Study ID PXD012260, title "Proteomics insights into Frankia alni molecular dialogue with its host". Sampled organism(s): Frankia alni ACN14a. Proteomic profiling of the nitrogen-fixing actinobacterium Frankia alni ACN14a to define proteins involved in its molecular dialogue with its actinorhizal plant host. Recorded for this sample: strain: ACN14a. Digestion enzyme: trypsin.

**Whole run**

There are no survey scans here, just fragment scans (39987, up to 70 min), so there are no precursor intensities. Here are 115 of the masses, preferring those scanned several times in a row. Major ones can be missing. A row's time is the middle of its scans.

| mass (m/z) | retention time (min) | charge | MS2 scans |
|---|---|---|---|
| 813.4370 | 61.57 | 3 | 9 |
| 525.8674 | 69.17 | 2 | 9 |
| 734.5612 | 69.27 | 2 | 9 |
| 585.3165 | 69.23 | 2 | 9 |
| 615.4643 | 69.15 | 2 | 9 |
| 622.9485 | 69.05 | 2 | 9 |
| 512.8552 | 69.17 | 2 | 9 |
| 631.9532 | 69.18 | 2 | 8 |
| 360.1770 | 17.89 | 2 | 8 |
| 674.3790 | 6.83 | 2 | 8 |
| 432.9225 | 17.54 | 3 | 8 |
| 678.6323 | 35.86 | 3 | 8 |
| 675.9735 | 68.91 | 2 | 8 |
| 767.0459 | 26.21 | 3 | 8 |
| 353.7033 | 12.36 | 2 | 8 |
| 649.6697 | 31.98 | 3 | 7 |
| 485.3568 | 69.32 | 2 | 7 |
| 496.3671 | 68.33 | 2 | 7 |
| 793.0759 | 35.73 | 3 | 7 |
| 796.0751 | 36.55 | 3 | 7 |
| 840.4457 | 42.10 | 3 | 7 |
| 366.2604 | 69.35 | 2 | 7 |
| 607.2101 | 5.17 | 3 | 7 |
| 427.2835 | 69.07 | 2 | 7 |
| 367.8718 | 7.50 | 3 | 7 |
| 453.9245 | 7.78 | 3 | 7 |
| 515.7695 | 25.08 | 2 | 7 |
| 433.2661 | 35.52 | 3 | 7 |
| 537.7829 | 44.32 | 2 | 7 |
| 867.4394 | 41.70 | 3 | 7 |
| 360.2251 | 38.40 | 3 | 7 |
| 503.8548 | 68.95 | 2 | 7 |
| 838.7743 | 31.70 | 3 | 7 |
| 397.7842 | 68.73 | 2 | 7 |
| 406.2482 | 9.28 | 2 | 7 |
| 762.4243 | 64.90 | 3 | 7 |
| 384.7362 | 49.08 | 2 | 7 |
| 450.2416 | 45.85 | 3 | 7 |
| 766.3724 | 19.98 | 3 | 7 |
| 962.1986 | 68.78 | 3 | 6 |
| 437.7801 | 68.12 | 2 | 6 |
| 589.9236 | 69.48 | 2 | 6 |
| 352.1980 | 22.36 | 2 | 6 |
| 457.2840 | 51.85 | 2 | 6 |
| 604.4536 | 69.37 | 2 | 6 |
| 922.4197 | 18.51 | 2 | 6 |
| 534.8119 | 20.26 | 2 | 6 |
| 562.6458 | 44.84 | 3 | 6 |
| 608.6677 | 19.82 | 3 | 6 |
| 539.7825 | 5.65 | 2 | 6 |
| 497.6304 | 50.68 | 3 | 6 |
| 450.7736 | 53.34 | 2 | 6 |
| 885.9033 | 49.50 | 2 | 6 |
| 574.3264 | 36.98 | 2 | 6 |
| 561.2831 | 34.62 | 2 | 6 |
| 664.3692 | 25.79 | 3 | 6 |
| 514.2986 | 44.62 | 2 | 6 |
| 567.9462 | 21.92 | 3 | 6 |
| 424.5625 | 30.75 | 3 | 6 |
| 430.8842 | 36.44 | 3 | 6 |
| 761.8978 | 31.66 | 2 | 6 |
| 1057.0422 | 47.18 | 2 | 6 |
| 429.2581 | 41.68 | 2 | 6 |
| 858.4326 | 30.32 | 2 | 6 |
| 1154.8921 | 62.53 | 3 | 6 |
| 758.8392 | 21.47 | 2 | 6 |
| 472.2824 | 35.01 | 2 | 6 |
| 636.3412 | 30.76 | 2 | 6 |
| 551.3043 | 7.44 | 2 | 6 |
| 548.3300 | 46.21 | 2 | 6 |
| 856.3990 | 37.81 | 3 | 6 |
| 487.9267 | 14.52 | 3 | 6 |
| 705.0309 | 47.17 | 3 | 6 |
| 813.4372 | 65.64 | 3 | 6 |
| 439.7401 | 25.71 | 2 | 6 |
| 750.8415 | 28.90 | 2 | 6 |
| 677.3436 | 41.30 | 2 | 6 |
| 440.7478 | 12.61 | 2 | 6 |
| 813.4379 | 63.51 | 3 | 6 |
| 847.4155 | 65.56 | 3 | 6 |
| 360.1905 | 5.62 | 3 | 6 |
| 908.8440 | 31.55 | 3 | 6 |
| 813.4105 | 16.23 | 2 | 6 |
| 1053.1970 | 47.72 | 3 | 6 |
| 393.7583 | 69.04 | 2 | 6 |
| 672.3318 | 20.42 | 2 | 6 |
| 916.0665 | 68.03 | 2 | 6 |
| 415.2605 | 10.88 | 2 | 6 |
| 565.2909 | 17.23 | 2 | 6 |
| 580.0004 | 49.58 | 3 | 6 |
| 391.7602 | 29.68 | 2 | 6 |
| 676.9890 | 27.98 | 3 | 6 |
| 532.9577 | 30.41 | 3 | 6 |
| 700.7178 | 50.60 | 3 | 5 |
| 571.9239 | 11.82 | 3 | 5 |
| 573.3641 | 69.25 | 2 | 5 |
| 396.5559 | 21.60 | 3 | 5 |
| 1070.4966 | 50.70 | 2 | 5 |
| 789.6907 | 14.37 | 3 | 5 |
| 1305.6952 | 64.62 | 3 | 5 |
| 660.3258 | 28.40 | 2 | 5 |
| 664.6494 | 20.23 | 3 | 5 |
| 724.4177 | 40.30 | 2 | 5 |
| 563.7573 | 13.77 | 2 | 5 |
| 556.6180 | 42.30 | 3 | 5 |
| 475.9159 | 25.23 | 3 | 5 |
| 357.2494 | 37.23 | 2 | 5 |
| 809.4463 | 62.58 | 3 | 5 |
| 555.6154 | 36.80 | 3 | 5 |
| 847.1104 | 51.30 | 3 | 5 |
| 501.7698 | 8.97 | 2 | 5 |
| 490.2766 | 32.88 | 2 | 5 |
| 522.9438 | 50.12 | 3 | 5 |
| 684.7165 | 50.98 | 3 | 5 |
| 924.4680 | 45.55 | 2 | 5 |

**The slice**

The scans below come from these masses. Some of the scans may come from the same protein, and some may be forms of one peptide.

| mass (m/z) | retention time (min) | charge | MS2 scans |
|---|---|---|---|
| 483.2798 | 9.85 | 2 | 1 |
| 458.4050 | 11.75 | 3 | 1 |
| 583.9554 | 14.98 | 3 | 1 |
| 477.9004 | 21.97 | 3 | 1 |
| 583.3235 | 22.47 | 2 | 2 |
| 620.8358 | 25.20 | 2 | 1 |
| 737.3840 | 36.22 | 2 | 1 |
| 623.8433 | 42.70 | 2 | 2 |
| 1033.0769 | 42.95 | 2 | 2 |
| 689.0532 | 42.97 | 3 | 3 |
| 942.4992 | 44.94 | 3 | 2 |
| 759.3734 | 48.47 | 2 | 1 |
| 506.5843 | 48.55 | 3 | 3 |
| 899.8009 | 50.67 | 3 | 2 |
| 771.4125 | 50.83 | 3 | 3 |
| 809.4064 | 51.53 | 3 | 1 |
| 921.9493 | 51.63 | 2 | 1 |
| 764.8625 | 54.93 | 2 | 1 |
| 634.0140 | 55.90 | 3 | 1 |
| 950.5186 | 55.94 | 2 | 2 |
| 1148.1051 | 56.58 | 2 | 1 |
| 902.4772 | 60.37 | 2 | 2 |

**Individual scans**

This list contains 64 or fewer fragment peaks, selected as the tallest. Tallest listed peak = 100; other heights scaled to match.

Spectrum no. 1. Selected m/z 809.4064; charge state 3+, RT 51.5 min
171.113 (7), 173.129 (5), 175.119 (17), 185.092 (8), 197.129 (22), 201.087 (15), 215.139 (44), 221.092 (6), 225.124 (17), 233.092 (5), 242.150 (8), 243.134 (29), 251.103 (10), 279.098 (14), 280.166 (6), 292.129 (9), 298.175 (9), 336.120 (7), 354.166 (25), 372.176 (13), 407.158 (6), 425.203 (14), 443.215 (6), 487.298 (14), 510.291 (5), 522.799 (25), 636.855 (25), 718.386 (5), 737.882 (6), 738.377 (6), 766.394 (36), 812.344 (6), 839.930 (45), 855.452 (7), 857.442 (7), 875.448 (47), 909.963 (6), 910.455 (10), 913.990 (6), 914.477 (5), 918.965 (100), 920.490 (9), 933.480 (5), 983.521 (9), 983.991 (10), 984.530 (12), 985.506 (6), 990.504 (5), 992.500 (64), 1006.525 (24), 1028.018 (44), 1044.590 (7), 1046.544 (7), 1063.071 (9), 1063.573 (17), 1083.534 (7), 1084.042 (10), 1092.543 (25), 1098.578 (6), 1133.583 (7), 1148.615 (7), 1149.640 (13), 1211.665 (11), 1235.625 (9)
Peak identities: y(1) = 175.119 | y(4) = 487.298 | y(9) = 1044.590 | y(9)++ = 522.799 | y(11)++ = 636.855 | y(13)++ = 737.882 | y(14)++ = 766.394 | y(15)++ = 839.930 | y(16)++ = 875.448 | y(17)++ = 918.965 | y(18)++ = 992.500 | y(19)++ = 1028.018 | y(20)++ = 1092.543 | b(2) = 243.134 | b(3) = 372.176 | b(4) = 443.215 | y(17)-H2O++ = 909.963 | y(17)-NH3++ = 910.455 | y(18)-NH3++ = 983.991 | y(20)-H2O++ = 1083.534 | b(2)-H2O = 225.124 | b(3)-H2O = 354.166 | b(4)-H2O = 425.203 | a(2) = 215.139 | internal EA = 201.087 | internal QL = 242.150 | internal FGS = 292.129 | internal FGSD = 407.158 | y(13)++ iso1 = 738.377 | y(20)-H2O++ iso1 = 1084.042
Proposed peptide: ELEAFSAFGSDLDKASRDQLAR [0.99]
Protein: ATP synthase subunit alpha (atpA, Q0RDB2)

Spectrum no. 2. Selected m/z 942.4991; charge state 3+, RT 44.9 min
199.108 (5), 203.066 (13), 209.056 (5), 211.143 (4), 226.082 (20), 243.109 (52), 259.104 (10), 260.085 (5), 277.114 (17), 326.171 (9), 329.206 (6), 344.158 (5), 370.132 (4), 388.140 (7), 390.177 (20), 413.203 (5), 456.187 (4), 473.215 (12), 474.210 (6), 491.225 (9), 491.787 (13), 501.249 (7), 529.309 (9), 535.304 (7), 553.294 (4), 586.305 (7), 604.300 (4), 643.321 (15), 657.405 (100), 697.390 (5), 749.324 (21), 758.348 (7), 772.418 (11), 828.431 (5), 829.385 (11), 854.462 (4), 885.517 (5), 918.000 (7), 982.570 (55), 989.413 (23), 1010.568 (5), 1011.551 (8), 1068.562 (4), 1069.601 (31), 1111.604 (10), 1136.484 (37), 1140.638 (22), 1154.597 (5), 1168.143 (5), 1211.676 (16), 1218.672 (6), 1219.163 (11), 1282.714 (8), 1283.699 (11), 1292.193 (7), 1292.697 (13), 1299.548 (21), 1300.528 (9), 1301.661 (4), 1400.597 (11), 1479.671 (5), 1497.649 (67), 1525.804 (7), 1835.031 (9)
Peak identities: y(6) = 657.405 | y(6)++ = 329.206 | y(8) = 885.517 | y(9) = 982.570 | y(9)++ = 491.787 | y(10) = 1069.601 | y(10)++ = 535.304 | y(11) = 1140.638 | y(12) = 1211.676 | y(13) = 1282.714 | y(15) = 1525.804 | y(18)++ = 918.000 | y(20)++ = 1010.568 | y(22)++ = 1111.604 | y(23)++ = 1168.143 | y(25)++ = 1292.193 | b(2) = 243.109 | b(3) = 390.177 | b(4) = 491.225 | b(2)-NH3 = 226.082 | b(4)-H2O = 473.215 | internal PL = 211.143 | internal PLD = 326.171 | internal SPLD = 413.203 | y(25)++ iso1 = 1292.697
Proposed peptide: NQFTLSDGKPLVNEAAASPLDPSAVRK [0.99]
Protein: ATP synthase subunit alpha (atpA, Q0RDB2)
Likely also present: SDGQPTYFC[+57.0215]ADAAYYR, 2+, precursor 942.90. Ions: b(2) = 203.066 | y(3) = 501.249 | y(5) = 643.321 | y(6) = 758.348 | y(7) = 829.385 | y(8) = 989.413 | y(9) = 1136.484 | y(10) = 1299.548 | y(11) = 1400.597 | y(12) = 1497.649

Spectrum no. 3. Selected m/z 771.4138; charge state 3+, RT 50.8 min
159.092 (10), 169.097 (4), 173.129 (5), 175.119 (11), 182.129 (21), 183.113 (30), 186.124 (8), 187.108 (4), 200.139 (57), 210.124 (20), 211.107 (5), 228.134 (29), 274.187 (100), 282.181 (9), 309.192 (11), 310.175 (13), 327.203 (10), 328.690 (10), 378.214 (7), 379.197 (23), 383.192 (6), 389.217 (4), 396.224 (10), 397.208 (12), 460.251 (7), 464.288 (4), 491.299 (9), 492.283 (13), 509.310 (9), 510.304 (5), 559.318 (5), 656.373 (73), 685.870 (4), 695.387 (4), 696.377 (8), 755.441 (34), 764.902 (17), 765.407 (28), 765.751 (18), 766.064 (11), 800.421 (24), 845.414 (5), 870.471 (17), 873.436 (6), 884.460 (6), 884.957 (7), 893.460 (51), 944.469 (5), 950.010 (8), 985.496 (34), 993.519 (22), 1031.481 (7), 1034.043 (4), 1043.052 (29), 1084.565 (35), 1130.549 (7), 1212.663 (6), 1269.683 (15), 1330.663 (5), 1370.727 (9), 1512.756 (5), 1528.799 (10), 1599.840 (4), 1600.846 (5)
Peak identities: y(1) = 175.119 | y(2) = 274.187 | y(3) = 389.217 | y(4) = 460.251 | y(5) = 559.318 | y(6) = 656.373 | y(6)++ = 328.690 | y(7) = 755.441 | y(8) = 870.471 | y(9) = 985.496 | y(10) = 1084.565 | y(11) = 1212.663 | y(12) = 1269.683 | y(13) = 1370.727 | y(13)++ = 685.870 | y(15) = 1528.799 | y(15)++ = 764.902 | y(16) = 1599.840 | y(16)++ = 800.421 | y(17)++ = 893.460 | y(18)++ = 950.010 | y(19)++ = 993.519 | y(20)++ = 1043.052 | b(2) = 228.134 | b(3) = 327.203 | y(17)-H2O++ = 884.460 | y(20)-H2O++ = 1034.043 | b(2)-H2O = 210.124 | b(2)-NH3 = 211.107 | b(3)-H2O = 309.192 | b(3)-NH3 = 310.175 | b(4)-H2O = 396.224 | b(4)-NH3 = 397.208 | b(5)-H2O = 509.310 | b(6)-H2O = 695.387 | b(6)-NH3 = 696.377 | a(2) = 200.139 | prec-H2O+++ = 765.407 | internal VS-H2O = 169.097 | internal GK = 186.124 | internal VS = 187.108 | internal PVAD = 383.192 | Imm-W = 159.092 | y(17)-H2O++ iso1 = 884.957 | y(16) iso1 = 1600.846
Proposed peptide: QVVSIWAGTTGKVDDVPVADVR [0.99]
Protein: ATP synthase subunit alpha (atpA, Q0RDB2)

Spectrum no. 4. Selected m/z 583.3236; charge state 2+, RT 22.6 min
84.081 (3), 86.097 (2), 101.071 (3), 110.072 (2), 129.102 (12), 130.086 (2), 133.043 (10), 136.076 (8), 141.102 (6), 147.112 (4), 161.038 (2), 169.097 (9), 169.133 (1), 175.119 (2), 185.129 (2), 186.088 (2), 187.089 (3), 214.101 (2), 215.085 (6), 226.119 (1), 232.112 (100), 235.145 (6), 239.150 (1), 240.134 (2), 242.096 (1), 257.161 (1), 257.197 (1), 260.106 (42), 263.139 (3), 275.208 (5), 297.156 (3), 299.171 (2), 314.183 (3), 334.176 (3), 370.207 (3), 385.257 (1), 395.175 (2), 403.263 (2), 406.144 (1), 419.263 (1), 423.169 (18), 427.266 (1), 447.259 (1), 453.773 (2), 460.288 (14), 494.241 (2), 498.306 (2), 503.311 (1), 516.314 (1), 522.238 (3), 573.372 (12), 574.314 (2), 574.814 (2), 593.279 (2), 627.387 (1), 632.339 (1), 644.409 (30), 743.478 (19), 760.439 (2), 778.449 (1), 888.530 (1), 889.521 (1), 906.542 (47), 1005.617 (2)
Peak identities: y(1) = 147.112 | y(2) = 275.208 | y(3) = 403.263 | y(4) = 460.288 | y(5) = 573.372 | y(6) = 644.409 | y(7) = 743.478 | y(8) = 906.542 | y(8)++ = 453.773 | y(9) = 1005.617 | y(9)++ = 503.311 | b(2) = 260.106 | b(3) = 423.169 | b(4) = 522.238 | b(5) = 593.279 | y(1)-H2O = 129.102 | y(1)-NH3 = 130.086 | y(2)-H2O = 257.197 | y(3)-H2O = 385.257 | y(6)-NH3 = 627.387 | y(8)-NH3 = 889.521 | b(2)-H2O = 242.096 | a(1) = 133.043 | a(2) = 232.112 | a(3) = 395.175 | a(4) = 494.241 | prec-H2O++ = 574.314 | prec-NH3++ = 574.814 | internal AI = 185.129 | internal GQ = 186.088 | internal VY-CO = 235.145 | internal QK = 257.161 | internal VY = 263.139 | internal IGQ = 299.171 | internal GQK = 314.183 | internal YVA = 334.176 | internal AIGQ = 370.207 | internal IGQK = 427.266 | internal YVAI = 447.259 | Imm-K-NH3 = 84.081 | Imm-L/I = 86.097 | Imm-Q = 101.071 | Imm-Y = 136.076
Proposed peptide: C[+57.0215]VYVAIGQKK [0.99]
Protein: ATP synthase subunit alpha (atpA, Q0RDB2)

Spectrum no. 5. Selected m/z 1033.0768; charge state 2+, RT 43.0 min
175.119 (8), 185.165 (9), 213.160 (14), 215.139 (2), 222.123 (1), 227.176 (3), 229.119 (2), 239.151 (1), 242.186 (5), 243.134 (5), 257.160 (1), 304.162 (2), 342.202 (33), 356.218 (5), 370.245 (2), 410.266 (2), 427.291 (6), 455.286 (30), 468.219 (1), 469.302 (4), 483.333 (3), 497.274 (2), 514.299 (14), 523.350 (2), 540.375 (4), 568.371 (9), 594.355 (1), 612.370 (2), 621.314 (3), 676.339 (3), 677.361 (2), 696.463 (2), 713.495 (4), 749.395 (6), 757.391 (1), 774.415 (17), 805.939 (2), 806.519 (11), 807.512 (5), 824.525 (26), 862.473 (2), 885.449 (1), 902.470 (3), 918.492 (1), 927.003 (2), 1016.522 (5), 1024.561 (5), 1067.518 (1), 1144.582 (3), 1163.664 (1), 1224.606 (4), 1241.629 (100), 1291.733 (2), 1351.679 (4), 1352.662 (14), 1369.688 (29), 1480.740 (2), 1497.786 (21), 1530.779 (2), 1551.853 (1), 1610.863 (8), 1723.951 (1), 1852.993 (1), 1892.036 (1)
Peak identities: y(1) = 175.119 | y(2) = 304.162 | y(4) = 514.299 | y(5) = 677.361 | y(6) = 774.415 | y(7) = 902.470 | y(8) = 1016.522 | y(9) = 1144.582 | y(10) = 1241.629 | y(10)++ = 621.314 | y(11) = 1369.688 | y(12) = 1497.786 | y(12)++ = 749.395 | y(13) = 1610.863 | y(13)++ = 805.939 | y(14) = 1723.951 | y(14)++ = 862.473 | y(15) = 1852.993 | y(15)++ = 927.003 | b(2) = 213.160 | b(3) = 342.202 | b(4) = 455.286 | b(5) = 568.371 | b(6) = 696.463 | b(7) = 824.525 | b(11) = 1291.733 | b(13) = 1551.853 | y(4)-NH3 = 497.274 | y(6)-NH3 = 757.391 | y(7)-NH3 = 885.449 | y(10)-NH3 = 1224.606 | y(11)-H2O = 1351.679 | y(11)-NH3 = 1352.662 | y(11)-H2O++ = 676.339 | y(15)-NH3++ = 918.492 | b(7)-H2O = 806.519 | a(2) = 185.165 | a(4) = 427.291 | a(5) = 540.375 | prec-NH3++ = 1024.561 | internal EL-CO = 215.139 | internal LL = 227.176 | internal VE = 229.119 | internal LK = 242.186 | internal EL = 243.134 | internal KQ = 257.160 | internal ELL = 356.218 | internal LKQ = 370.245 | internal QPQN = 468.219
Proposed peptide: LVELLKQPQNQPYPIER [0.99]
Protein: ATP synthase subunit alpha (atpA, Q0RDB2)

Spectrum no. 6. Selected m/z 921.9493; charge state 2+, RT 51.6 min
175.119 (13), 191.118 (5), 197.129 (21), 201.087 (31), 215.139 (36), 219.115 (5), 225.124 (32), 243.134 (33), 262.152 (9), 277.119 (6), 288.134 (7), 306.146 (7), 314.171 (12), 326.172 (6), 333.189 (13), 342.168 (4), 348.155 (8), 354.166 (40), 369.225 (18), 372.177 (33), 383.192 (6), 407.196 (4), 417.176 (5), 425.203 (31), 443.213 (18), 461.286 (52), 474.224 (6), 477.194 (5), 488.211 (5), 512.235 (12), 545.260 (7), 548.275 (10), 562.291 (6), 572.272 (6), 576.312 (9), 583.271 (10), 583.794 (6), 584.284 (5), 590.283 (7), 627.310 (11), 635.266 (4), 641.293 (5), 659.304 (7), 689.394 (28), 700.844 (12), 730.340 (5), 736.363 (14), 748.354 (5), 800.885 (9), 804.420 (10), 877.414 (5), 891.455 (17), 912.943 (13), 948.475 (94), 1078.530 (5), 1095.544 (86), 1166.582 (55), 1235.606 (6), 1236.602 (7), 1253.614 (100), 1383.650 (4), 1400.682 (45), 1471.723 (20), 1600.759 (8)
Relative to scan 1, the neutral mass is about 583.31 Da lighter. Recurring here: that scan's b(2), b(3), b(4) and y(1). Moved by the same mass, divided by the ion's charge: that scan's y(9) to 461.286 (y(4) here), y(15)++ to 548.275 (y(10)++ here), y(16)++ to 583.794 (y(11)++ here), y(17)++ to 627.310 (y(12)++ here), y(18)++ to 700.844 (y(13)++ here).
Peak identities: y(1) = 175.119 | y(2) = 262.152 | y(3) = 333.189 | y(4) = 461.286 | y(5) = 576.312 | y(6) = 689.394 | y(7) = 804.420 | y(8) = 891.455 | y(9) = 948.475 | y(10) = 1095.544 | y(10)++ = 548.275 | y(11) = 1166.582 | y(11)++ = 583.794 | y(12) = 1253.614 | y(12)++ = 627.310 | y(13) = 1400.682 | y(13)++ = 700.844 | y(14) = 1471.723 | y(14)++ = 736.363 | y(15) = 1600.759 | y(15)++ = 800.885 | b(2) = 243.134 | b(3) = 372.177 | b(4) = 443.213 | b(5) = 590.283 | b(7) = 748.354 | y(12)-H2O = 1235.606 | y(13)-NH3 = 1383.650 | b(2)-H2O = 225.124 | b(3)-H2O = 354.166 | b(4)-H2O = 425.203 | b(5)-H2O = 572.272 | b(6)-H2O = 659.304 | b(7)-H2O = 730.340 | b(8)-H2O = 877.414 | a(2) = 215.139 | a(5) = 562.291 | prec-H2O++ = 912.943 | internal AF-CO = 191.118 | internal EA = 201.087 | internal AF = 219.115 | internal AFS-H2O = 288.134 | internal AFS = 306.146 | internal LEA = 314.171 | internal EAF = 348.155 | y(12)-H2O iso1 = 1236.602
Proposed peptide: ELEAFSAFGSDLDKASR [0.99]
Protein: ATP synthase subunit alpha (atpA, Q0RDB2)

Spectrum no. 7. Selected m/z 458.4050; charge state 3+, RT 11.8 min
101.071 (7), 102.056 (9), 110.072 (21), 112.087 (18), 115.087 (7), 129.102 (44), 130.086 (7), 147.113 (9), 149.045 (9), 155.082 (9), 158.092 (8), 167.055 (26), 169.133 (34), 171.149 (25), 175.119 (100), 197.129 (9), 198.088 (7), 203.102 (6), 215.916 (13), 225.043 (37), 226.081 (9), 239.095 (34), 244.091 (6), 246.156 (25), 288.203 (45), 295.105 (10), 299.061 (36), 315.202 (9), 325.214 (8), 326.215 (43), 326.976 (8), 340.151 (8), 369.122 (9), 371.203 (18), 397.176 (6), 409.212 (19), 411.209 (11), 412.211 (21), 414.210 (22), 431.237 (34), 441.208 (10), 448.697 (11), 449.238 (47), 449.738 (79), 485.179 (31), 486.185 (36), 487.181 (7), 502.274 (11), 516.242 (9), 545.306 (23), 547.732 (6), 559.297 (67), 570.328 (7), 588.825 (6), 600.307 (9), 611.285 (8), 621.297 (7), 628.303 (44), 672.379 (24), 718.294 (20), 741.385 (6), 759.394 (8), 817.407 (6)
Peak identities: no assignments
Proposed peptide: unassigned
Part of the spectrum fits: RVDQELR, 2+, precursor 458.25. Ions: y(1) = 175.119 | y(2) = 288.203 | b(3) = 371.203 | y(4) = 545.306 | b(5) = 628.303 | b(6) = 741.385 | y(6) = 759.394

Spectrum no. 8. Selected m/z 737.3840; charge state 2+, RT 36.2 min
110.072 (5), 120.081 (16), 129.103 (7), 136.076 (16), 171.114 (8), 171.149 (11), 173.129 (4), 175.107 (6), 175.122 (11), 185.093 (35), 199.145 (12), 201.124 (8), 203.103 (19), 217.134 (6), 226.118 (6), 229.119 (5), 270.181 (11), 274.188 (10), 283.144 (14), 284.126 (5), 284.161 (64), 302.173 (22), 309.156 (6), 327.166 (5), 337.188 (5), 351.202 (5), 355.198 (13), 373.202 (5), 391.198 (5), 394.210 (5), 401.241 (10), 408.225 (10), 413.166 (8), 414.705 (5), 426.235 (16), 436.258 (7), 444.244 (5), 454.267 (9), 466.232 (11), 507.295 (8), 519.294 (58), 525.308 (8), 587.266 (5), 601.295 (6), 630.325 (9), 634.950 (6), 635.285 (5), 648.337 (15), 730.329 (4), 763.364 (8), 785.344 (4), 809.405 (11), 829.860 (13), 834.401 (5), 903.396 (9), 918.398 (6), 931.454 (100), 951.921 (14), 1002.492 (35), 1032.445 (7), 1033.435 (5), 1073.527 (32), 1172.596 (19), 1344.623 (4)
Peak identities: y(3) = 351.202 | y(5) = 519.294 | y(6) = 648.337 | y(7) = 763.364 | y(8) = 834.401 | y(9) = 931.454 | y(9)++ = 466.232 | y(10) = 1002.492 | y(11) = 1073.527 | y(12) = 1172.596 | b(2) = 203.103 | b(3) = 302.173 | b(4) = 401.241 | y(1)-H2O = 129.103 | y(6)-H2O = 630.325 | b(2)-H2O = 185.093 | b(3)-H2O = 284.161 | b(5)-H2O = 454.267 | b(6)-H2O = 525.308 | a(2) = 175.107 | internal VA = 171.114 | internal VV-CO = 171.149 | internal TV-CO = 173.129 | internal VV = 199.145 | internal TV = 201.124 | internal PAG = 226.118 | internal VVA = 270.181 | internal PAD = 284.126 | internal PADE = 413.166 | Imm-F = 120.081
Proposed peptide: TTVVAAPADEPAGFK [0.99]
Protein: ATP synthase subunit alpha (atpA, Q0RDB2)

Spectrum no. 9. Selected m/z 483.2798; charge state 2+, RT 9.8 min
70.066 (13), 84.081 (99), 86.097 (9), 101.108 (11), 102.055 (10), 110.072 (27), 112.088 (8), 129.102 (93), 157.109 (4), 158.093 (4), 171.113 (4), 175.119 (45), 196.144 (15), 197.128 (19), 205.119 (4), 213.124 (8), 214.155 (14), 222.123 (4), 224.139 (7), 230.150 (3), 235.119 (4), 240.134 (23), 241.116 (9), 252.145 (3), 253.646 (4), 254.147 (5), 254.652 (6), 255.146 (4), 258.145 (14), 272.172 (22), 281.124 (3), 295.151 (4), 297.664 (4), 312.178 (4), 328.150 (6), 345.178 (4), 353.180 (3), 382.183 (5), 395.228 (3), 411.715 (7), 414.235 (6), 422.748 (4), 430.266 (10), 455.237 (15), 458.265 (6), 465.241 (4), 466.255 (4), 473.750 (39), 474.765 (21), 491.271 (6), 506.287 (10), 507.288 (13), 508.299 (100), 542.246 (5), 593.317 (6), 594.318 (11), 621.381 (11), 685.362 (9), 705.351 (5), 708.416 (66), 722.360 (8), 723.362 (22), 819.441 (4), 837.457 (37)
Peak identities: y(1) = 175.119 | y(2) = 312.178 | y(4) = 508.299 | y(4)++ = 254.652 | y(5) = 621.381 | y(6) = 708.416 | y(7) = 837.457 | b(2) = 258.145 | b(3) = 345.178 | b(4) = 458.265 | y(1)-H2O = 157.109 | y(1)-NH3 = 158.093 | y(2)-NH3 = 295.151 | y(4)-NH3 = 491.271 | y(7)-H2O = 819.441 | b(2)-H2O = 240.134 | b(2)-NH3 = 241.116 | b(3)-NH3 = 328.150 | a(1) = 101.108 | a(2) = 230.150 | a(4) = 430.266 | prec-NH3++ = 474.765 | internal PV = 197.128 | Imm-P = 70.066 | Imm-K-NH3 = 84.081 | Imm-L/I = 86.097 | Imm-E = 102.055 | Imm-H = 110.072 | Imm-R-NH3 = 112.088
Proposed peptide: KESIPVHR [0.99]
Protein: ATP synthase subunit alpha (atpA, Q0RDB2)

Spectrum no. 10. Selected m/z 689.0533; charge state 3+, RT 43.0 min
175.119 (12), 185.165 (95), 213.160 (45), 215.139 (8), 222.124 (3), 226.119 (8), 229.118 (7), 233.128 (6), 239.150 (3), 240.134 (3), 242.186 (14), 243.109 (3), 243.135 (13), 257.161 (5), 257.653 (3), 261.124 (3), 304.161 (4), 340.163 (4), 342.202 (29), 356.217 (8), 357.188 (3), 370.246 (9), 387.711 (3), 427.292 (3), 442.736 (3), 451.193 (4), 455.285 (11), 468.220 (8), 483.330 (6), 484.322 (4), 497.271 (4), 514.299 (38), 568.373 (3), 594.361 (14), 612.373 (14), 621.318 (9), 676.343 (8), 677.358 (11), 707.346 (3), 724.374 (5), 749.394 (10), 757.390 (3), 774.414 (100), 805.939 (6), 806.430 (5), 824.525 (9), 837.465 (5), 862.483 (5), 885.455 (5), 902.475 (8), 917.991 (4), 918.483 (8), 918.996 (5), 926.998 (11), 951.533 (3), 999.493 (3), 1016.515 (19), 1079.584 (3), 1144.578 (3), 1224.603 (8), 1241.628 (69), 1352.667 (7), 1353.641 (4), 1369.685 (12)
Same neutral mass as scan 5, at another charge and at about the same time. The peaks in common include that scan's y(9), y(10), y(10)++, y(11), y(12)++, y(13)++, y(14)++ and y(15)++.
Peak identities: y(1) = 175.119 | y(2) = 304.161 | y(4) = 514.299 | y(4)++ = 257.653 | y(5) = 677.358 | y(6) = 774.414 | y(6)++ = 387.711 | y(7) = 902.475 | y(8) = 1016.515 | y(9) = 1144.578 | y(10) = 1241.628 | y(10)++ = 621.318 | y(11) = 1369.685 | y(12)++ = 749.394 | y(13)++ = 805.939 | y(14)++ = 862.483 | y(15)++ = 926.998 | b(2) = 213.160 | b(3) = 342.202 | b(4) = 455.285 | b(5) = 568.373 | b(7) = 824.525 | y(4)-NH3 = 497.271 | y(6)-NH3 = 757.390 | y(7)-NH3 = 885.455 | y(7)-H2O++ = 442.736 | y(8)-NH3 = 999.493 | y(10)-NH3 = 1224.603 | y(11)-NH3 = 1352.667 | y(11)-H2O++ = 676.343 | y(15)-H2O++ = 917.991 | y(15)-NH3++ = 918.483 | a(2) = 185.165 | a(4) = 427.292 | internal EL-CO = 215.139 | internal QP = 226.119 | internal VE = 229.118 | internal PY-CO = 233.128 | internal LK = 242.186 | internal QN = 243.109 | internal EL = 243.135 | internal KQ = 257.161 | internal PY = 261.124 | internal PQN = 340.163 | internal ELL = 356.217 | internal LKQ = 370.246 | internal QPQN = 468.220 | internal LLKQ = 483.330
Proposed peptide: LVELLKQPQNQPYPIER [0.99]
Protein: ATP synthase subunit alpha (atpA, Q0RDB2)

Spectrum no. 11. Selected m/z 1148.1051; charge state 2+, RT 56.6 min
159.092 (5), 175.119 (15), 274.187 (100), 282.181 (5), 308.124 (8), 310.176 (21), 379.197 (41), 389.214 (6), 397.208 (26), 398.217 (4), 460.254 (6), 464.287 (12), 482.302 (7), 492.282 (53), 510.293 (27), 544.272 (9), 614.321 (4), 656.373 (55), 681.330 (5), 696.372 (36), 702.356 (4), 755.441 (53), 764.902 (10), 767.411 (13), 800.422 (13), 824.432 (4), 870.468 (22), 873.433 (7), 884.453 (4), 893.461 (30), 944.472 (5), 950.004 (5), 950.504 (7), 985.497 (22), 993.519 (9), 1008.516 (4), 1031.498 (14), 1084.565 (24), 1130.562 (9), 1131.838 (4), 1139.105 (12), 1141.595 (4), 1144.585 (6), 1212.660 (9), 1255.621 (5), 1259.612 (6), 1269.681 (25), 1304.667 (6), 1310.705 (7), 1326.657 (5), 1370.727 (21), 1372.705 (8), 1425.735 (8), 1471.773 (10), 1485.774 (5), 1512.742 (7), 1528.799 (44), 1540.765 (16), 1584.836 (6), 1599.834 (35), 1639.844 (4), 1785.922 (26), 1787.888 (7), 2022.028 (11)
Compared with scan 3, the neutral mass is about 17.02 Da lighter. Recurring here: that scan's y(13), y(15), y(15)++, y(16), y(16)++, y(17)++, y(18)++ and y(19)++. Moved by the same mass: that scan's b(3) to 310.176.
Peak identities: y(1) = 175.119 | y(2) = 274.187 | y(3) = 389.214 | y(4) = 460.254 | y(6) = 656.373 | y(7) = 755.441 | y(8) = 870.468 | y(9) = 985.497 | y(10) = 1084.565 | y(11) = 1212.660 | y(12) = 1269.681 | y(13) = 1370.727 | y(14) = 1471.773 | y(15) = 1528.799 | y(15)++ = 764.902 | y(16) = 1599.834 | y(16)++ = 800.422 | y(17) = 1785.922 | y(17)++ = 893.461 | y(18)++ = 950.004 | y(19)++ = 993.519 | b(3) = 310.176 | b(4) = 397.208 | b(5) = 510.293 | b(6) = 696.372 | b(7) = 767.411 | b(8) = 824.432 | b(13) = 1310.705 | b(14) = 1425.735 | b(15) = 1540.765 | b(16) = 1639.844 | b(20) = 2022.028 | y(17)-H2O++ = 884.453 | b(4)-H2O = 379.197 | b(5)-H2O = 492.282 | b(10)-H2O = 1008.516 | a(3) = 282.181 | prec-H2O++ = 1139.105 | Imm-W = 159.092 | y(18)++ iso1 = 950.504
Proposed peptide: [-17.0265]-QVVSIWAGTTGKVDDVPVADVR [0.99]
Protein: ATP synthase subunit alpha (atpA, Q0RDB2)

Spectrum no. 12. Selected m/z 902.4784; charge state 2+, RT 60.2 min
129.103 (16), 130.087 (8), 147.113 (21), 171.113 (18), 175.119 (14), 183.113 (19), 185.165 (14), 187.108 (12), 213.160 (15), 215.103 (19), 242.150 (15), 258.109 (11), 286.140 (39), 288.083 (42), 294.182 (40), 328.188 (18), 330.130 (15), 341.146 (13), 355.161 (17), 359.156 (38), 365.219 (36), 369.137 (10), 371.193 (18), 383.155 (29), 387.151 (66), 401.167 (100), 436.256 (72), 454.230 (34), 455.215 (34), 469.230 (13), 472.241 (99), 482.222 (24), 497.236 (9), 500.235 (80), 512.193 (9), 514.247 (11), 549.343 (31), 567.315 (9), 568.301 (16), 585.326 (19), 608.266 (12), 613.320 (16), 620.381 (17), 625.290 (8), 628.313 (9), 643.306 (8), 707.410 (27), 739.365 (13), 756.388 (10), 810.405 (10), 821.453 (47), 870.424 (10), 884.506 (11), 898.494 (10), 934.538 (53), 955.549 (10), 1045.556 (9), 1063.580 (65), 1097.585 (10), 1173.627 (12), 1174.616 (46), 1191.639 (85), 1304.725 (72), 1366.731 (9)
Peak identities: y(1) = 147.113 | y(2) = 294.182 | y(3) = 365.219 | y(4) = 436.256 | y(5) = 549.343 | y(6) = 620.381 | y(7) = 707.410 | y(8) = 821.453 | y(9) = 934.538 | y(10) = 1063.580 | y(11) = 1191.639 | y(12) = 1304.725 | b(2) = 171.113 | b(3) = 286.140 | b(4) = 401.167 | b(5) = 500.235 | b(6) = 613.320 | b(8) = 870.424 | y(1)-H2O = 129.103 | y(1)-NH3 = 130.087 | y(11)-H2O = 1173.627 | y(11)-NH3 = 1174.616 | b(4)-H2O = 383.155 | b(5)-H2O = 482.222 | a(5) = 472.241 | a(6) = 585.326 | internal VI-CO = 185.165 | internal DV-CO = 187.108 | internal VI = 213.160 | internal DV = 215.103 | internal IQ = 242.150 | internal QE = 258.109 | internal GDD = 288.083 | internal DVI = 328.188 | internal DDV = 330.130 | internal IQE = 371.193 | internal GDDV = 387.151
Proposed peptide: LGDDVIQELNSAIAAFK [0.99]
Protein: ATP synthase subunit alpha (atpA, Q0RDB2)

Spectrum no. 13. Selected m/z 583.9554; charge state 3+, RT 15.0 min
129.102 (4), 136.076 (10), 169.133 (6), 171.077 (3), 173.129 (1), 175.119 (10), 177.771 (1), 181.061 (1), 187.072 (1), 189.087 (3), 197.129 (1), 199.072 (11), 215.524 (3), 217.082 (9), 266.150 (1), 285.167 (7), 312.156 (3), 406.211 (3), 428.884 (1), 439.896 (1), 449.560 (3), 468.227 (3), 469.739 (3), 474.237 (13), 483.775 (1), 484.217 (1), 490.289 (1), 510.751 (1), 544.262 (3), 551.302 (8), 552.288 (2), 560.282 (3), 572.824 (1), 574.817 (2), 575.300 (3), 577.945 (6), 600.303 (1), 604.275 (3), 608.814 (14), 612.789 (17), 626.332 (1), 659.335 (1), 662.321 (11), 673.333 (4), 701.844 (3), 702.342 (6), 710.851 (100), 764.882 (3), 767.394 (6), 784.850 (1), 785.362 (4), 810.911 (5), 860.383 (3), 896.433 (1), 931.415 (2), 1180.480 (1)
Peak identities: y(8) = 860.383 | y(9) = 931.415 | y(10)++ = 544.262 | y(11)++ = 612.789 | y(12)++ = 662.321 | y(13)++ = 710.851 | y(13)+++ = 474.237 | y(14)++ = 767.394 | y(15)++ = 810.911 | b(2) = 217.082 | y(2)-H2O = 187.072 | y(11)-NH3++ = 604.275 | y(13)-H2O++ = 701.844 | y(13)-NH3++ = 702.342 | b(2)-H2O = 199.072 | b(3)-H2O = 312.156 | b(14)-NH3++ = 764.882 | a(2) = 189.087 | internal PV-CO = 169.133 | internal PV = 197.129 | internal PVHR = 490.289
Proposed peptide: ESIPVHRAPARTDDEG [0.99]
Protein: ATP synthase subunit alpha (atpA, Q0RDB2)

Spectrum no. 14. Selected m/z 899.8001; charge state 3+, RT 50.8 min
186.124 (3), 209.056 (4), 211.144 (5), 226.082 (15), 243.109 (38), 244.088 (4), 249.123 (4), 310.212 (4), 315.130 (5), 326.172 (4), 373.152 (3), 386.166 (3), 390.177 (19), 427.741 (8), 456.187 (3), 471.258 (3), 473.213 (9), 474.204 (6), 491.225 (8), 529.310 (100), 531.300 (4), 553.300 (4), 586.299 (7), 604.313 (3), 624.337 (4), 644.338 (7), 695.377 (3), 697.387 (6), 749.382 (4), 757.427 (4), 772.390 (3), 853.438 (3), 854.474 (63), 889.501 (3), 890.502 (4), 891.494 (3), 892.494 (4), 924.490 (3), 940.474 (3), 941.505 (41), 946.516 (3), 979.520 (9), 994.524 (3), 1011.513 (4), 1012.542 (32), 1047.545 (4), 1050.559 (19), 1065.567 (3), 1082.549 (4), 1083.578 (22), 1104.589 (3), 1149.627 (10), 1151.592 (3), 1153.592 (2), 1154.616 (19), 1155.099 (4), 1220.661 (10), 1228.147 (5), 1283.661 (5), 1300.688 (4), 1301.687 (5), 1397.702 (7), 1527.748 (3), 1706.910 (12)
Against scan 2, this peptide measures about 128.10 Da lighter. Shared peaks include that scan's b(2), b(3) and b(4). Shifted by that mass, divided by the ion's charge: that scan's y(6) to 529.310 (y(5) here), y(8) to 757.427 (y(7) here), y(9) to 854.474 (y(8) here), y(9)++ to 427.741 (y(8)++ here), y(10) to 941.505 (y(9) here).
Peak identities: y(5) = 529.310 | y(6) = 644.338 | y(7) = 757.427 | y(8) = 854.474 | y(8)++ = 427.741 | y(9) = 941.505 | y(9)++ = 471.258 | y(10) = 1012.542 | y(11) = 1083.578 | y(12) = 1154.616 | y(13) = 1283.661 | y(14) = 1397.702 | y(17) = 1706.910 | y(19)++ = 946.516 | y(21)++ = 1047.545 | y(24)++ = 1228.147 | b(2) = 243.109 | b(3) = 390.177 | b(4) = 491.225 | b(5) = 604.313 | b(12) = 1300.688 | b(14)++ = 772.390 | y(10)-H2O = 994.524 | y(11)-H2O = 1065.567 | b(2)-NH3 = 226.082 | b(3)-NH3 = 373.152 | b(4)-H2O = 473.213 | b(5)-H2O = 586.299 | internal GK = 186.124 | internal PL = 211.144 | internal FT = 249.123 | internal PLV = 310.212 | internal NEA = 315.130 | internal PLD = 326.172 | internal NEAA = 386.166 | internal PLVNE = 553.300 | internal PLVNEA = 624.337 | b(12) iso1 = 1301.687
Proposed peptide: NQFTLSDGKPLVNEAAASPLDPSAVR [0.99]
Protein: ATP synthase subunit alpha (atpA, Q0RDB2)

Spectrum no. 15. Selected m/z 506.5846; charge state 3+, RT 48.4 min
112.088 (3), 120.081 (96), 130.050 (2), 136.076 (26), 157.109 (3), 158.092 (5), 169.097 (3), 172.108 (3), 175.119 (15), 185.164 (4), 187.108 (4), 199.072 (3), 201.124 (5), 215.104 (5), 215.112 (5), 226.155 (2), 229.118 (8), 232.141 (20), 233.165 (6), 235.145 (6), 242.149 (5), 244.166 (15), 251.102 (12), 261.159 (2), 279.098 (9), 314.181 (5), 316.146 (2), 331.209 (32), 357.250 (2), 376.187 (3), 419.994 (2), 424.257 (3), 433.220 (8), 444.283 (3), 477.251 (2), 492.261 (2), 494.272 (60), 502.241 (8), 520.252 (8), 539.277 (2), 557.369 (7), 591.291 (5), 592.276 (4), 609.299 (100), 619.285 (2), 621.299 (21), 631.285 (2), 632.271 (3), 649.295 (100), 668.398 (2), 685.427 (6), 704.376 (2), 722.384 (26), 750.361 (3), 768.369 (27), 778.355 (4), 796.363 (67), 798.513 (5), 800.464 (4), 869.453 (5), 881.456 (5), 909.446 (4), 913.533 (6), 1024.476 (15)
Peak identities: y(1) = 175.119 | y(2) = 232.141 | y(3) = 331.209 | y(4) = 494.272 | y(5) = 609.299 | y(6) = 722.384 | y(7) = 869.453 | b(3) = 433.220 | b(4) = 520.252 | b(5) = 649.295 | b(6) = 796.363 | b(7) = 909.446 | b(8) = 1024.476 | y(1)-H2O = 157.109 | y(1)-NH3 = 158.092 | y(2)-NH3 = 215.112 | y(3)-NH3 = 314.181 | y(4)-NH3 = 477.251 | y(5)-H2O = 591.291 | y(5)-NH3 = 592.276 | y(6)-H2O = 704.376 | b(4)-H2O = 502.241 | b(5)-H2O = 631.285 | b(5)-NH3 = 632.271 | b(5)-H2O++ = 316.146 | b(6)-H2O = 778.355 | a(4) = 492.261 | a(5) = 621.299 | a(6) = 768.369 | a(7) = 881.456 | internal LD-CO = 201.124 | internal LD = 229.118 | internal FL-CO = 233.165 | internal DY-CO = 251.102 | internal FL = 261.159 | internal DY = 279.098 | internal FLD = 376.187 | Imm-R-NH3 = 112.088 | Imm-F = 120.081 | Imm-Y = 136.076
Proposed peptide: RFESEFLDYVGR [0.99]
Protein: ATP synthase subunit alpha (atpA, Q0RDB2)

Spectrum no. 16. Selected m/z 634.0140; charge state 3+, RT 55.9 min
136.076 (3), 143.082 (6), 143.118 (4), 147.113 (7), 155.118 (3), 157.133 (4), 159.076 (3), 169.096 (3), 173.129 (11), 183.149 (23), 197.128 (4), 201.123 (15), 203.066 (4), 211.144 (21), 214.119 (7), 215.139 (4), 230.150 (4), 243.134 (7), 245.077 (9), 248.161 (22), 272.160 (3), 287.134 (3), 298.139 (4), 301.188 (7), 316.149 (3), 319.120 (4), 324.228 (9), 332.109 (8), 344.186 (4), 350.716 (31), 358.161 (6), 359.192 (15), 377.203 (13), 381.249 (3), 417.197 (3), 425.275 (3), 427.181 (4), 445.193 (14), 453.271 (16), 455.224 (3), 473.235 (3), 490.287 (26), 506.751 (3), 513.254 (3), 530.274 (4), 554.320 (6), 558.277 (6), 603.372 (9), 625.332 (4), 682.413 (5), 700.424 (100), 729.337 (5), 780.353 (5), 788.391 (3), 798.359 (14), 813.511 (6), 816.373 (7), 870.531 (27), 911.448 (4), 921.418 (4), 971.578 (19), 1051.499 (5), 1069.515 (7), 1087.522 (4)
Peak identities: y(1) = 147.113 | y(2) = 248.161 | y(3) = 377.203 | y(4) = 490.287 | y(5) = 603.372 | y(6) = 700.424 | y(6)++ = 350.716 | y(7) = 813.511 | y(8) = 870.531 | y(9) = 971.578 | b(2) = 201.123 | b(3) = 316.149 | b(4) = 445.193 | b(5) = 558.277 | b(8) = 729.337 | b(9) = 816.373 | b(12) = 1087.522 | y(2)-H2O = 230.150 | y(3)-H2O = 359.192 | y(6)-H2O = 682.413 | b(3)-H2O = 298.139 | b(4)-H2O = 427.181 | b(9)-H2O = 798.359 | b(10)-H2O = 911.448 | b(12)-H2O = 1069.515 | a(2) = 173.129 | a(4) = 417.197 | internal TG = 159.076 | internal LP-CO = 183.149 | internal LT-H2O = 197.128 | internal SD = 203.066 | internal LP = 211.144 | internal LT = 215.139 | internal EL = 243.134 | internal DE = 245.077 | internal LTG = 272.160 | internal LPI = 324.228 | internal SDE = 332.109 | internal DEL = 358.161 | internal GLPI = 381.249 | internal PIIE = 453.271 | internal PIIET = 554.320
Proposed peptide: LSDELGGGSLTGLPIIETK [0.99]
Protein: ATP synthase subunit alpha (atpA, Q0RDB2)

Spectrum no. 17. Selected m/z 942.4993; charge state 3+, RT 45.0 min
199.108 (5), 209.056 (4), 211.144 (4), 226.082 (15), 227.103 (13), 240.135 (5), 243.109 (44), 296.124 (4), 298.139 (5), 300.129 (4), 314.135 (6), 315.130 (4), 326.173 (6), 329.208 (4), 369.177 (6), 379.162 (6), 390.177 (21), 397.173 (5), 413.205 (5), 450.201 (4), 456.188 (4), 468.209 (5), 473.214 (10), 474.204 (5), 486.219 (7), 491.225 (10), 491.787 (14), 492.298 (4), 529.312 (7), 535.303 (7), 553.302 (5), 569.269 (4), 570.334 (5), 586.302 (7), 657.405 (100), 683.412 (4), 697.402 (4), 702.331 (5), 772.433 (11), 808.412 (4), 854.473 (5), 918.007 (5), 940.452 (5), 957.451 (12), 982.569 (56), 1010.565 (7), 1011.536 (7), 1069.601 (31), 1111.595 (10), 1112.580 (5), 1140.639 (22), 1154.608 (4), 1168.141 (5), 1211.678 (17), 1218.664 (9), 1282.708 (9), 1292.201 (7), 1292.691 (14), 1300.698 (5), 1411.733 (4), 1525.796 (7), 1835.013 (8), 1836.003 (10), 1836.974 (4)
The same precursor as scan 2 and at about the same time. The peaks in common include scan 2's y(12), y(13), y(15), y(18)++, y(20)++, y(22)++, y(23)++ and y(25)++.
Peak identities: y(6) = 657.405 | y(6)++ = 329.208 | y(7) = 772.433 | y(9) = 982.569 | y(9)++ = 491.787 | y(10) = 1069.601 | y(10)++ = 535.303 | y(11) = 1140.639 | y(12) = 1211.678 | y(13) = 1282.708 | y(15) = 1525.796 | y(18) = 1835.013 | y(18)++ = 918.007 | y(20)++ = 1010.565 | y(22)++ = 1111.595 | y(23)++ = 1168.141 | y(24)++ = 1218.664 | y(25)++ = 1292.201 | b(2) = 243.109 | b(3) = 390.177 | b(4) = 491.225 | b(12) = 1300.698 | b(2)-NH3 = 226.082 | b(4)-H2O = 473.214 | b(4)-NH3 = 474.204 | b(5)-H2O = 586.302 | internal PL = 211.144 | internal NEA = 315.130 | internal PLD = 326.173 | internal SPLD = 413.205 | internal PLVNE = 553.302 | y(18) iso1 = 1836.003
Proposed peptide: NQFTLSDGKPLVNEAAASPLDPSAVRK [0.99]
Protein: ATP synthase subunit alpha (atpA, Q0RDB2)

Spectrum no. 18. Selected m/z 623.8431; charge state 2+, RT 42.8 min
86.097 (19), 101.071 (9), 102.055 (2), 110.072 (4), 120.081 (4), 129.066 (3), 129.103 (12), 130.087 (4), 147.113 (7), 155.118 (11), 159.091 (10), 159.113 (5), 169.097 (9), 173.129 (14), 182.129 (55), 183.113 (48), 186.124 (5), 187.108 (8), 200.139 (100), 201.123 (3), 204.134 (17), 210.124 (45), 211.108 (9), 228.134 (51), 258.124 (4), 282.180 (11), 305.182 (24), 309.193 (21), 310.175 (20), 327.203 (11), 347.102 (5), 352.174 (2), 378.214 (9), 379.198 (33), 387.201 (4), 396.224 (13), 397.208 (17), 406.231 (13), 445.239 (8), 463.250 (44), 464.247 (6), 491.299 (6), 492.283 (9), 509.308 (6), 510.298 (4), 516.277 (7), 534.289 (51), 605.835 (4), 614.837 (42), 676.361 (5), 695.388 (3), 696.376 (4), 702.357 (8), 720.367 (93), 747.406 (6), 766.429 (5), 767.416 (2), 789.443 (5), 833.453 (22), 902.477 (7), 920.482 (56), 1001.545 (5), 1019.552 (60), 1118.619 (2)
Compared with scan 3, the neutral mass is about 1065.55 Da lighter. Recurring here: scan 3's b(2) and b(3). Moved by the same mass: scan 3's y(11) to 147.113 (y(1) here), y(12) to 204.134 (y(2) here), y(13) to 305.182 (y(3) here), y(15) to 463.250 (y(5) here), y(16) to 534.289 (y(6) here).
Peak identities: y(1) = 147.113 | y(2) = 204.134 | y(3) = 305.182 | y(4) = 406.231 | y(5) = 463.250 | y(6) = 534.289 | y(7) = 720.367 | y(8) = 833.453 | y(9) = 920.482 | y(10) = 1019.552 | y(11) = 1118.619 | b(2) = 228.134 | b(3) = 327.203 | y(1)-H2O = 129.103 | y(1)-NH3 = 130.087 | y(2)-H2O = 186.124 | y(2)-NH3 = 187.108 | y(5)-H2O = 445.239 | y(6)-H2O = 516.277 | y(7)-H2O = 702.357 | y(7)-NH3++ = 352.174 | y(9)-H2O = 902.477 | y(10)-H2O = 1001.545 | b(2)-H2O = 210.124 | b(2)-NH3 = 211.108 | b(3)-H2O = 309.193 | b(3)-NH3 = 310.175 | b(4)-H2O = 396.224 | b(4)-NH3 = 397.208 | b(5)-H2O = 509.308 | b(6)-H2O = 695.388 | b(6)-NH3 = 696.376 | b(7)-H2O = 766.429 | b(7)-NH3 = 767.416 | a(1) = 101.071 | a(2) = 200.139 | prec-H2O++ = 614.837 | internal AG = 129.066 | internal SI-CO = 173.129 | internal SI-H2O = 183.113 | internal SI = 201.123 | internal WA = 258.124 | internal SIW = 387.201 | Imm-L/I = 86.097 | Imm-W = 159.091
Proposed peptide: QVVSIWAGTTGK [0.99]
Protein: ATP synthase subunit alpha (atpA, Q0RDB2)

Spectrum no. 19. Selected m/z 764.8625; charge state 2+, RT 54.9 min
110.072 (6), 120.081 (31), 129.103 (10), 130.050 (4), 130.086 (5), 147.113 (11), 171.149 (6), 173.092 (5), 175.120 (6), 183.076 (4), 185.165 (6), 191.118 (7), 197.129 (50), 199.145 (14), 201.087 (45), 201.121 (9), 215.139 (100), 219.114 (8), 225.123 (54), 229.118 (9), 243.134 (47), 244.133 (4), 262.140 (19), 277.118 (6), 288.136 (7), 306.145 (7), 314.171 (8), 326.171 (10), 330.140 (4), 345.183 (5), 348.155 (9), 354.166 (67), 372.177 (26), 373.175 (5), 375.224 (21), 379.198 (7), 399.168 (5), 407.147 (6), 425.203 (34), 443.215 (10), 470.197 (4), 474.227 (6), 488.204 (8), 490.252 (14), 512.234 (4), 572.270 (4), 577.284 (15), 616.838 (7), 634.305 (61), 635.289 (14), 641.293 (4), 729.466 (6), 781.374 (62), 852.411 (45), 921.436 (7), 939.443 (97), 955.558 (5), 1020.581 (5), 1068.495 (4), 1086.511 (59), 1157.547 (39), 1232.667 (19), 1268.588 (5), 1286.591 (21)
Compared with scan 6, this peptide measures about 314.17 Da lighter. Recurring here: that scan's b(2), b(3) and b(4). Shifted by that mass: scan 6's y(4) to 147.113 (y(1) here), y(5) to 262.140 (y(2) here), y(6) to 375.224 (y(3) here), y(7) to 490.252 (y(4) here), y(8) to 577.284 (y(5) here).
Peak identities: y(1) = 147.113 | y(2) = 262.140 | y(3) = 375.224 | y(4) = 490.252 | y(5) = 577.284 | y(6) = 634.305 | y(7) = 781.374 | y(8) = 852.411 | y(9) = 939.443 | y(10) = 1086.511 | y(11) = 1157.547 | y(12) = 1286.591 | b(2) = 243.134 | b(3) = 372.177 | b(4) = 443.215 | y(1)-H2O = 129.103 | y(1)-NH3 = 130.086 | y(2)-H2O = 244.133 | y(9)-H2O = 921.436 | y(10)-H2O = 1068.495 | y(12)-H2O = 1268.588 | y(12)-NH3++ = 635.289 | b(2)-H2O = 225.123 | b(3)-H2O = 354.166 | b(4)-H2O = 425.203 | b(5)-H2O = 572.270 | a(2) = 215.139 | internal EA-CO = 173.092 | internal EA-H2O = 183.076 | internal AF-CO = 191.118 | internal EA = 201.087 | internal AF = 219.114 | internal DL = 229.118 | internal AFS-H2O = 288.136 | internal AFS = 306.145 | internal LEA = 314.171 | internal EAF = 348.155 | internal GSDL = 373.175 | Imm-F = 120.081
Proposed peptide: ELEAFSAFGSDLDK [0.99]
Protein: ATP synthase subunit alpha (atpA, Q0RDB2)

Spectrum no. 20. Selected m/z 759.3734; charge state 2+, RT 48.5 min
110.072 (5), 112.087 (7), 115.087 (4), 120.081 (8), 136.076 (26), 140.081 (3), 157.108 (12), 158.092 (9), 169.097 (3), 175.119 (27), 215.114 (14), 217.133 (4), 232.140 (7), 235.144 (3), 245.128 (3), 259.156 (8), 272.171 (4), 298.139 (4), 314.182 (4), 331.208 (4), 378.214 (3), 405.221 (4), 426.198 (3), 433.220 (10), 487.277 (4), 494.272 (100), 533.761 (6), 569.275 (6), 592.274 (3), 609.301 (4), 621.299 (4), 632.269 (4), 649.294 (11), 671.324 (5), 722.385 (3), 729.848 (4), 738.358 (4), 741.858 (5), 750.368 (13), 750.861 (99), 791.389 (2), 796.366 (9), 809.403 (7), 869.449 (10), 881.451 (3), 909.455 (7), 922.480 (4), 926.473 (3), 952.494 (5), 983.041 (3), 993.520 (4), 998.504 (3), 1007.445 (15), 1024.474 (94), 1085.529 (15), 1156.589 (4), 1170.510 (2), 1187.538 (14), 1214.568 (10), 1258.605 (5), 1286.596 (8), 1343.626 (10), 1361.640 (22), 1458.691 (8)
Same neutral mass as scan 15, at another charge and at about the same time. Recurring here: that scan's b(8), y(1), y(2), y(3), y(4), y(5), y(6) and y(7).
Peak identities: y(1) = 175.119 | y(2) = 232.140 | y(3) = 331.208 | y(4) = 494.272 | y(5) = 609.301 | y(6) = 722.385 | y(7) = 869.449 | y(8) = 998.504 | y(9) = 1085.529 | y(10) = 1214.568 | y(11) = 1361.640 | b(3) = 433.220 | b(5) = 649.294 | b(6) = 796.366 | b(7) = 909.455 | b(8) = 1024.474 | b(9) = 1187.538 | b(10) = 1286.596 | b(11) = 1343.626 | y(1)-H2O = 157.108 | y(1)-NH3 = 158.092 | y(2)-NH3 = 215.114 | y(3)-NH3 = 314.182 | y(5)-NH3 = 592.274 | b(5)-NH3 = 632.269 | b(8)-NH3 = 1007.445 | b(9)-NH3 = 1170.510 | a(3) = 405.221 | a(5) = 621.299 | a(7) = 881.451 | a(10) = 1258.605 | prec-H2O++ = 750.368 | prec-NH3++ = 750.861 | Imm-R-NH3 = 112.087 | Imm-F = 120.081 | Imm-Y = 136.076
Proposed peptide: RFESEFLDYVGR [0.99]
Protein: ATP synthase subunit alpha (atpA, Q0RDB2)

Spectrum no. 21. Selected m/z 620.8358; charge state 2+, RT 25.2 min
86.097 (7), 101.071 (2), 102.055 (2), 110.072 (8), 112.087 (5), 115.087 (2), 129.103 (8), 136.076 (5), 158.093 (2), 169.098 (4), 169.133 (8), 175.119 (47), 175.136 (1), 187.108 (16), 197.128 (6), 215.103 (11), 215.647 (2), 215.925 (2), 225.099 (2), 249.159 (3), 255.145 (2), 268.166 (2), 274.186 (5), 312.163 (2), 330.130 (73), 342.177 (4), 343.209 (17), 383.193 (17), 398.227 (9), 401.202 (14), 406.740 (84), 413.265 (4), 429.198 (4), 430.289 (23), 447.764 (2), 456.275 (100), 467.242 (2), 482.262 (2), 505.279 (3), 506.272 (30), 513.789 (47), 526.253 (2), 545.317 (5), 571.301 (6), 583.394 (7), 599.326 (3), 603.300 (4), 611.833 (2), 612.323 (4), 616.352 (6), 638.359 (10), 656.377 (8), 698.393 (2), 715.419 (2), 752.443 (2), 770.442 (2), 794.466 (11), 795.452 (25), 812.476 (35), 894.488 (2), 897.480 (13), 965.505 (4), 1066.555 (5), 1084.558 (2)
Peak identities: y(1) = 175.119 | y(3) = 430.289 | y(4) = 545.317 | y(5) = 616.352 | y(6) = 715.419 | y(7) = 812.476 | y(7)++ = 406.740 | y(8)++ = 456.275 | y(9)++ = 513.789 | y(10)++ = 571.301 | b(2) = 215.103 | b(3) = 330.130 | b(4) = 429.198 | b(5) = 526.253 | b(10) = 1066.555 | y(1)-NH3 = 158.093 | y(3)-NH3 = 413.265 | y(5)-NH3 = 599.326 | y(6)-NH3 = 698.393 | y(7)-H2O = 794.466 | y(7)-NH3 = 795.452 | y(7)-NH3++ = 398.227 | y(8)-NH3++ = 447.764 | y(9)-NH3++ = 505.279 | a(2) = 187.108 | a(4) = 401.202 | prec-H2O++ = 611.833 | prec-NH3++ = 612.323 | internal VP-CO = 169.133 | internal VP = 197.128 | internal PVA = 268.166 | internal PVAD = 383.193 | internal PVADV = 482.262 | internal PVADVR = 638.359 | Imm-R-NH3 = 112.087
Proposed peptide: VDDVPVADVRR [0.98]
Protein: ATP synthase subunit alpha (atpA, Q0RDB2)

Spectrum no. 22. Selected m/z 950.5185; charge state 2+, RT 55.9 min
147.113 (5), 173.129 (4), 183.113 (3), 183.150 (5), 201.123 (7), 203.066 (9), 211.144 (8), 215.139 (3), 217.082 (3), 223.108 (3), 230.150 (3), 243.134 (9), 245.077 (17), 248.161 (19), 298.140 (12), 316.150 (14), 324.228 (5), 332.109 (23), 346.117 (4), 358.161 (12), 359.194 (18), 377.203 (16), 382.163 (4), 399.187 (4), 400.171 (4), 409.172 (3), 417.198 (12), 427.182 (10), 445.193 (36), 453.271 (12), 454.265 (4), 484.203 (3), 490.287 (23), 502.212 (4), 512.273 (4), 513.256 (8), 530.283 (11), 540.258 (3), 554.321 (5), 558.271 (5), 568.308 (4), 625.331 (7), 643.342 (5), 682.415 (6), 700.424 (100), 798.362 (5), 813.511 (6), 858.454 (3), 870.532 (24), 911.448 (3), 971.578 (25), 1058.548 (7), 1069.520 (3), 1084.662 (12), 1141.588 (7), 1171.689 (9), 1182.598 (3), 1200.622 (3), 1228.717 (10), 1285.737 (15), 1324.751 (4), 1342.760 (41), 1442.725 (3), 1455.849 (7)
The same neutral mass as scan 16, in a different charge state and at about the same time. Recurring here: that scan's y(1), y(2), y(3), y(4), y(6), y(7), y(8) and y(9).
Peak identities: y(1) = 147.113 | y(2) = 248.161 | y(3) = 377.203 | y(4) = 490.287 | y(6) = 700.424 | y(7) = 813.511 | y(8) = 870.532 | y(9) = 971.578 | y(10) = 1084.662 | y(11) = 1171.689 | y(12) = 1228.717 | y(13) = 1285.737 | y(14) = 1342.760 | y(15) = 1455.849 | b(2) = 201.123 | b(3) = 316.150 | b(4) = 445.193 | b(13) = 1200.622 | y(2)-H2O = 230.150 | y(3)-H2O = 359.194 | y(6)-H2O = 682.415 | y(14)-H2O = 1324.751 | b(2)-H2O = 183.113 | b(3)-H2O = 298.140 | b(4)-H2O = 427.182 | b(9)-H2O = 798.362 | b(10)-H2O = 911.448 | b(12)-H2O = 1069.520 | b(13)-H2O = 1182.598 | a(2) = 173.129 | a(4) = 417.198 | internal LP-CO = 183.150 | internal SD = 203.066 | internal LP = 211.144 | internal LT = 215.139 | internal DE-CO = 217.082 | internal EL = 243.134 | internal DE = 245.077 | internal LPI = 324.228 | internal SDE = 332.109 | internal DEL = 358.161 | internal PIIE = 453.271 | internal PIIET = 554.321
Proposed peptide: LSDELGGGSLTGLPIIETK [0.99]
Protein: ATP synthase subunit alpha (atpA, Q0RDB2)

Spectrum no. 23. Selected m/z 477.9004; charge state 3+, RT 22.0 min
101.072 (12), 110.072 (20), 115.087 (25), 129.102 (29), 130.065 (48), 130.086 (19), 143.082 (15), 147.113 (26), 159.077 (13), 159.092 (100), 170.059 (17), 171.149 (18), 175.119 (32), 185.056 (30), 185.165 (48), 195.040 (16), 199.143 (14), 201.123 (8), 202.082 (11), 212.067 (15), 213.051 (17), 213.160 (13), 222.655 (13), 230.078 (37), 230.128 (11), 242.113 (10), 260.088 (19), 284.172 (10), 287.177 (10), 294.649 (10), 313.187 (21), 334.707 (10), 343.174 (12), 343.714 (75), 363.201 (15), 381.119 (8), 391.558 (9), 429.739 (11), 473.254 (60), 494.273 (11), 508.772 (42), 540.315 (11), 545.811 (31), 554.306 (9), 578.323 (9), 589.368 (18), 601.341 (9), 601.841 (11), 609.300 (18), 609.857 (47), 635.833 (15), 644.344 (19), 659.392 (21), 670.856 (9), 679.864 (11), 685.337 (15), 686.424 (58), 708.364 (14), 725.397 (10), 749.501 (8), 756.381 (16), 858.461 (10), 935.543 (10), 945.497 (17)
Peak identities: y(1) = 147.113 | y(5) = 589.368 | y(6) = 686.424 | y(6)++ = 343.714 | y(8) = 858.461 | y(8)++ = 429.739 | y(9) = 945.497 | y(9)++ = 473.254 | y(10)++ = 508.772 | b(2) = 230.078 | y(1)-H2O = 129.102 | y(1)-NH3 = 130.086 | y(6)-H2O++ = 334.707 | b(2)-H2O = 212.067 | b(2)-NH3 = 213.051 | a(2) = 202.082 | internal SGD = 260.088 | internal PSK = 313.187 | internal PSKQV = 540.315 | Imm-Q = 101.072 | Imm-W = 159.092
Proposed peptide: DNWASGDPSKQVK [0.99]
Protein: ATP synthase subunit alpha (atpA, Q0RDB2)

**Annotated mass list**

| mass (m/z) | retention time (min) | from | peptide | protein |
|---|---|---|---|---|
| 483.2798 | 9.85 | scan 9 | KESIPVHR | atpA |
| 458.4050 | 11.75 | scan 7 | not assigned | - |
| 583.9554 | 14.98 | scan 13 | ESIPVHRAPARTDDEG | atpA |
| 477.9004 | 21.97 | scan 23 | DNWASGDPSKQVK | atpA |
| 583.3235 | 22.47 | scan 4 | C[+57.0215]VYVAIGQKK | atpA |
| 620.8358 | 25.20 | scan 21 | VDDVPVADVRR | atpA |
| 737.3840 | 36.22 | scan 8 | TTVVAAPADEPAGFK | atpA |
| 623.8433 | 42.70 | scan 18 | QVVSIWAGTTGK | atpA |
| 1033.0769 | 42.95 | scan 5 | LVELLKQPQNQPYPIER | atpA |
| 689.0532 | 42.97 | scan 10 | LVELLKQPQNQPYPIER | atpA |
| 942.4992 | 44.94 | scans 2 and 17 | NQFTLSDGKPLVNEAAASPLDPSAVRK | atpA |
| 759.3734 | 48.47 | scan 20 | RFESEFLDYVGR | atpA |
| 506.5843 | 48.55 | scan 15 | RFESEFLDYVGR | atpA |
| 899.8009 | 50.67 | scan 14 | NQFTLSDGKPLVNEAAASPLDPSAVR | atpA |
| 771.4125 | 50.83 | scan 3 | QVVSIWAGTTGKVDDVPVADVR | atpA |
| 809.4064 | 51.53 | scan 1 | ELEAFSAFGSDLDKASRDQLAR | atpA |
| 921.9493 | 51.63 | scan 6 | ELEAFSAFGSDLDKASR | atpA |
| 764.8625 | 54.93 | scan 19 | ELEAFSAFGSDLDK | atpA |
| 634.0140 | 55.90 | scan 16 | LSDELGGGSLTGLPIIETK | atpA |
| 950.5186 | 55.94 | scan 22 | LSDELGGGSLTGLPIIETK | atpA |
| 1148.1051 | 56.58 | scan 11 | [-17.0265]-QVVSIWAGTTGKVDDVPVADVR | atpA |
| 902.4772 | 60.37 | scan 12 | LGDDVIQELNSAIAAFK | atpA |

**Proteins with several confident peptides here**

- Scans 1, 2, 3, 4, 5, 6, 8, 9, 10, 11, 12, 13, 14, 15, 16, 17, 18, 19, 20, 21, 22 and 23: 17 peptides of ATP synthase subunit alpha (atpA, Q0RDB2). These scans cover residues 192-214, 233-247, 316-334, 403-424, 428-478 and 493-552 of its 552 residues.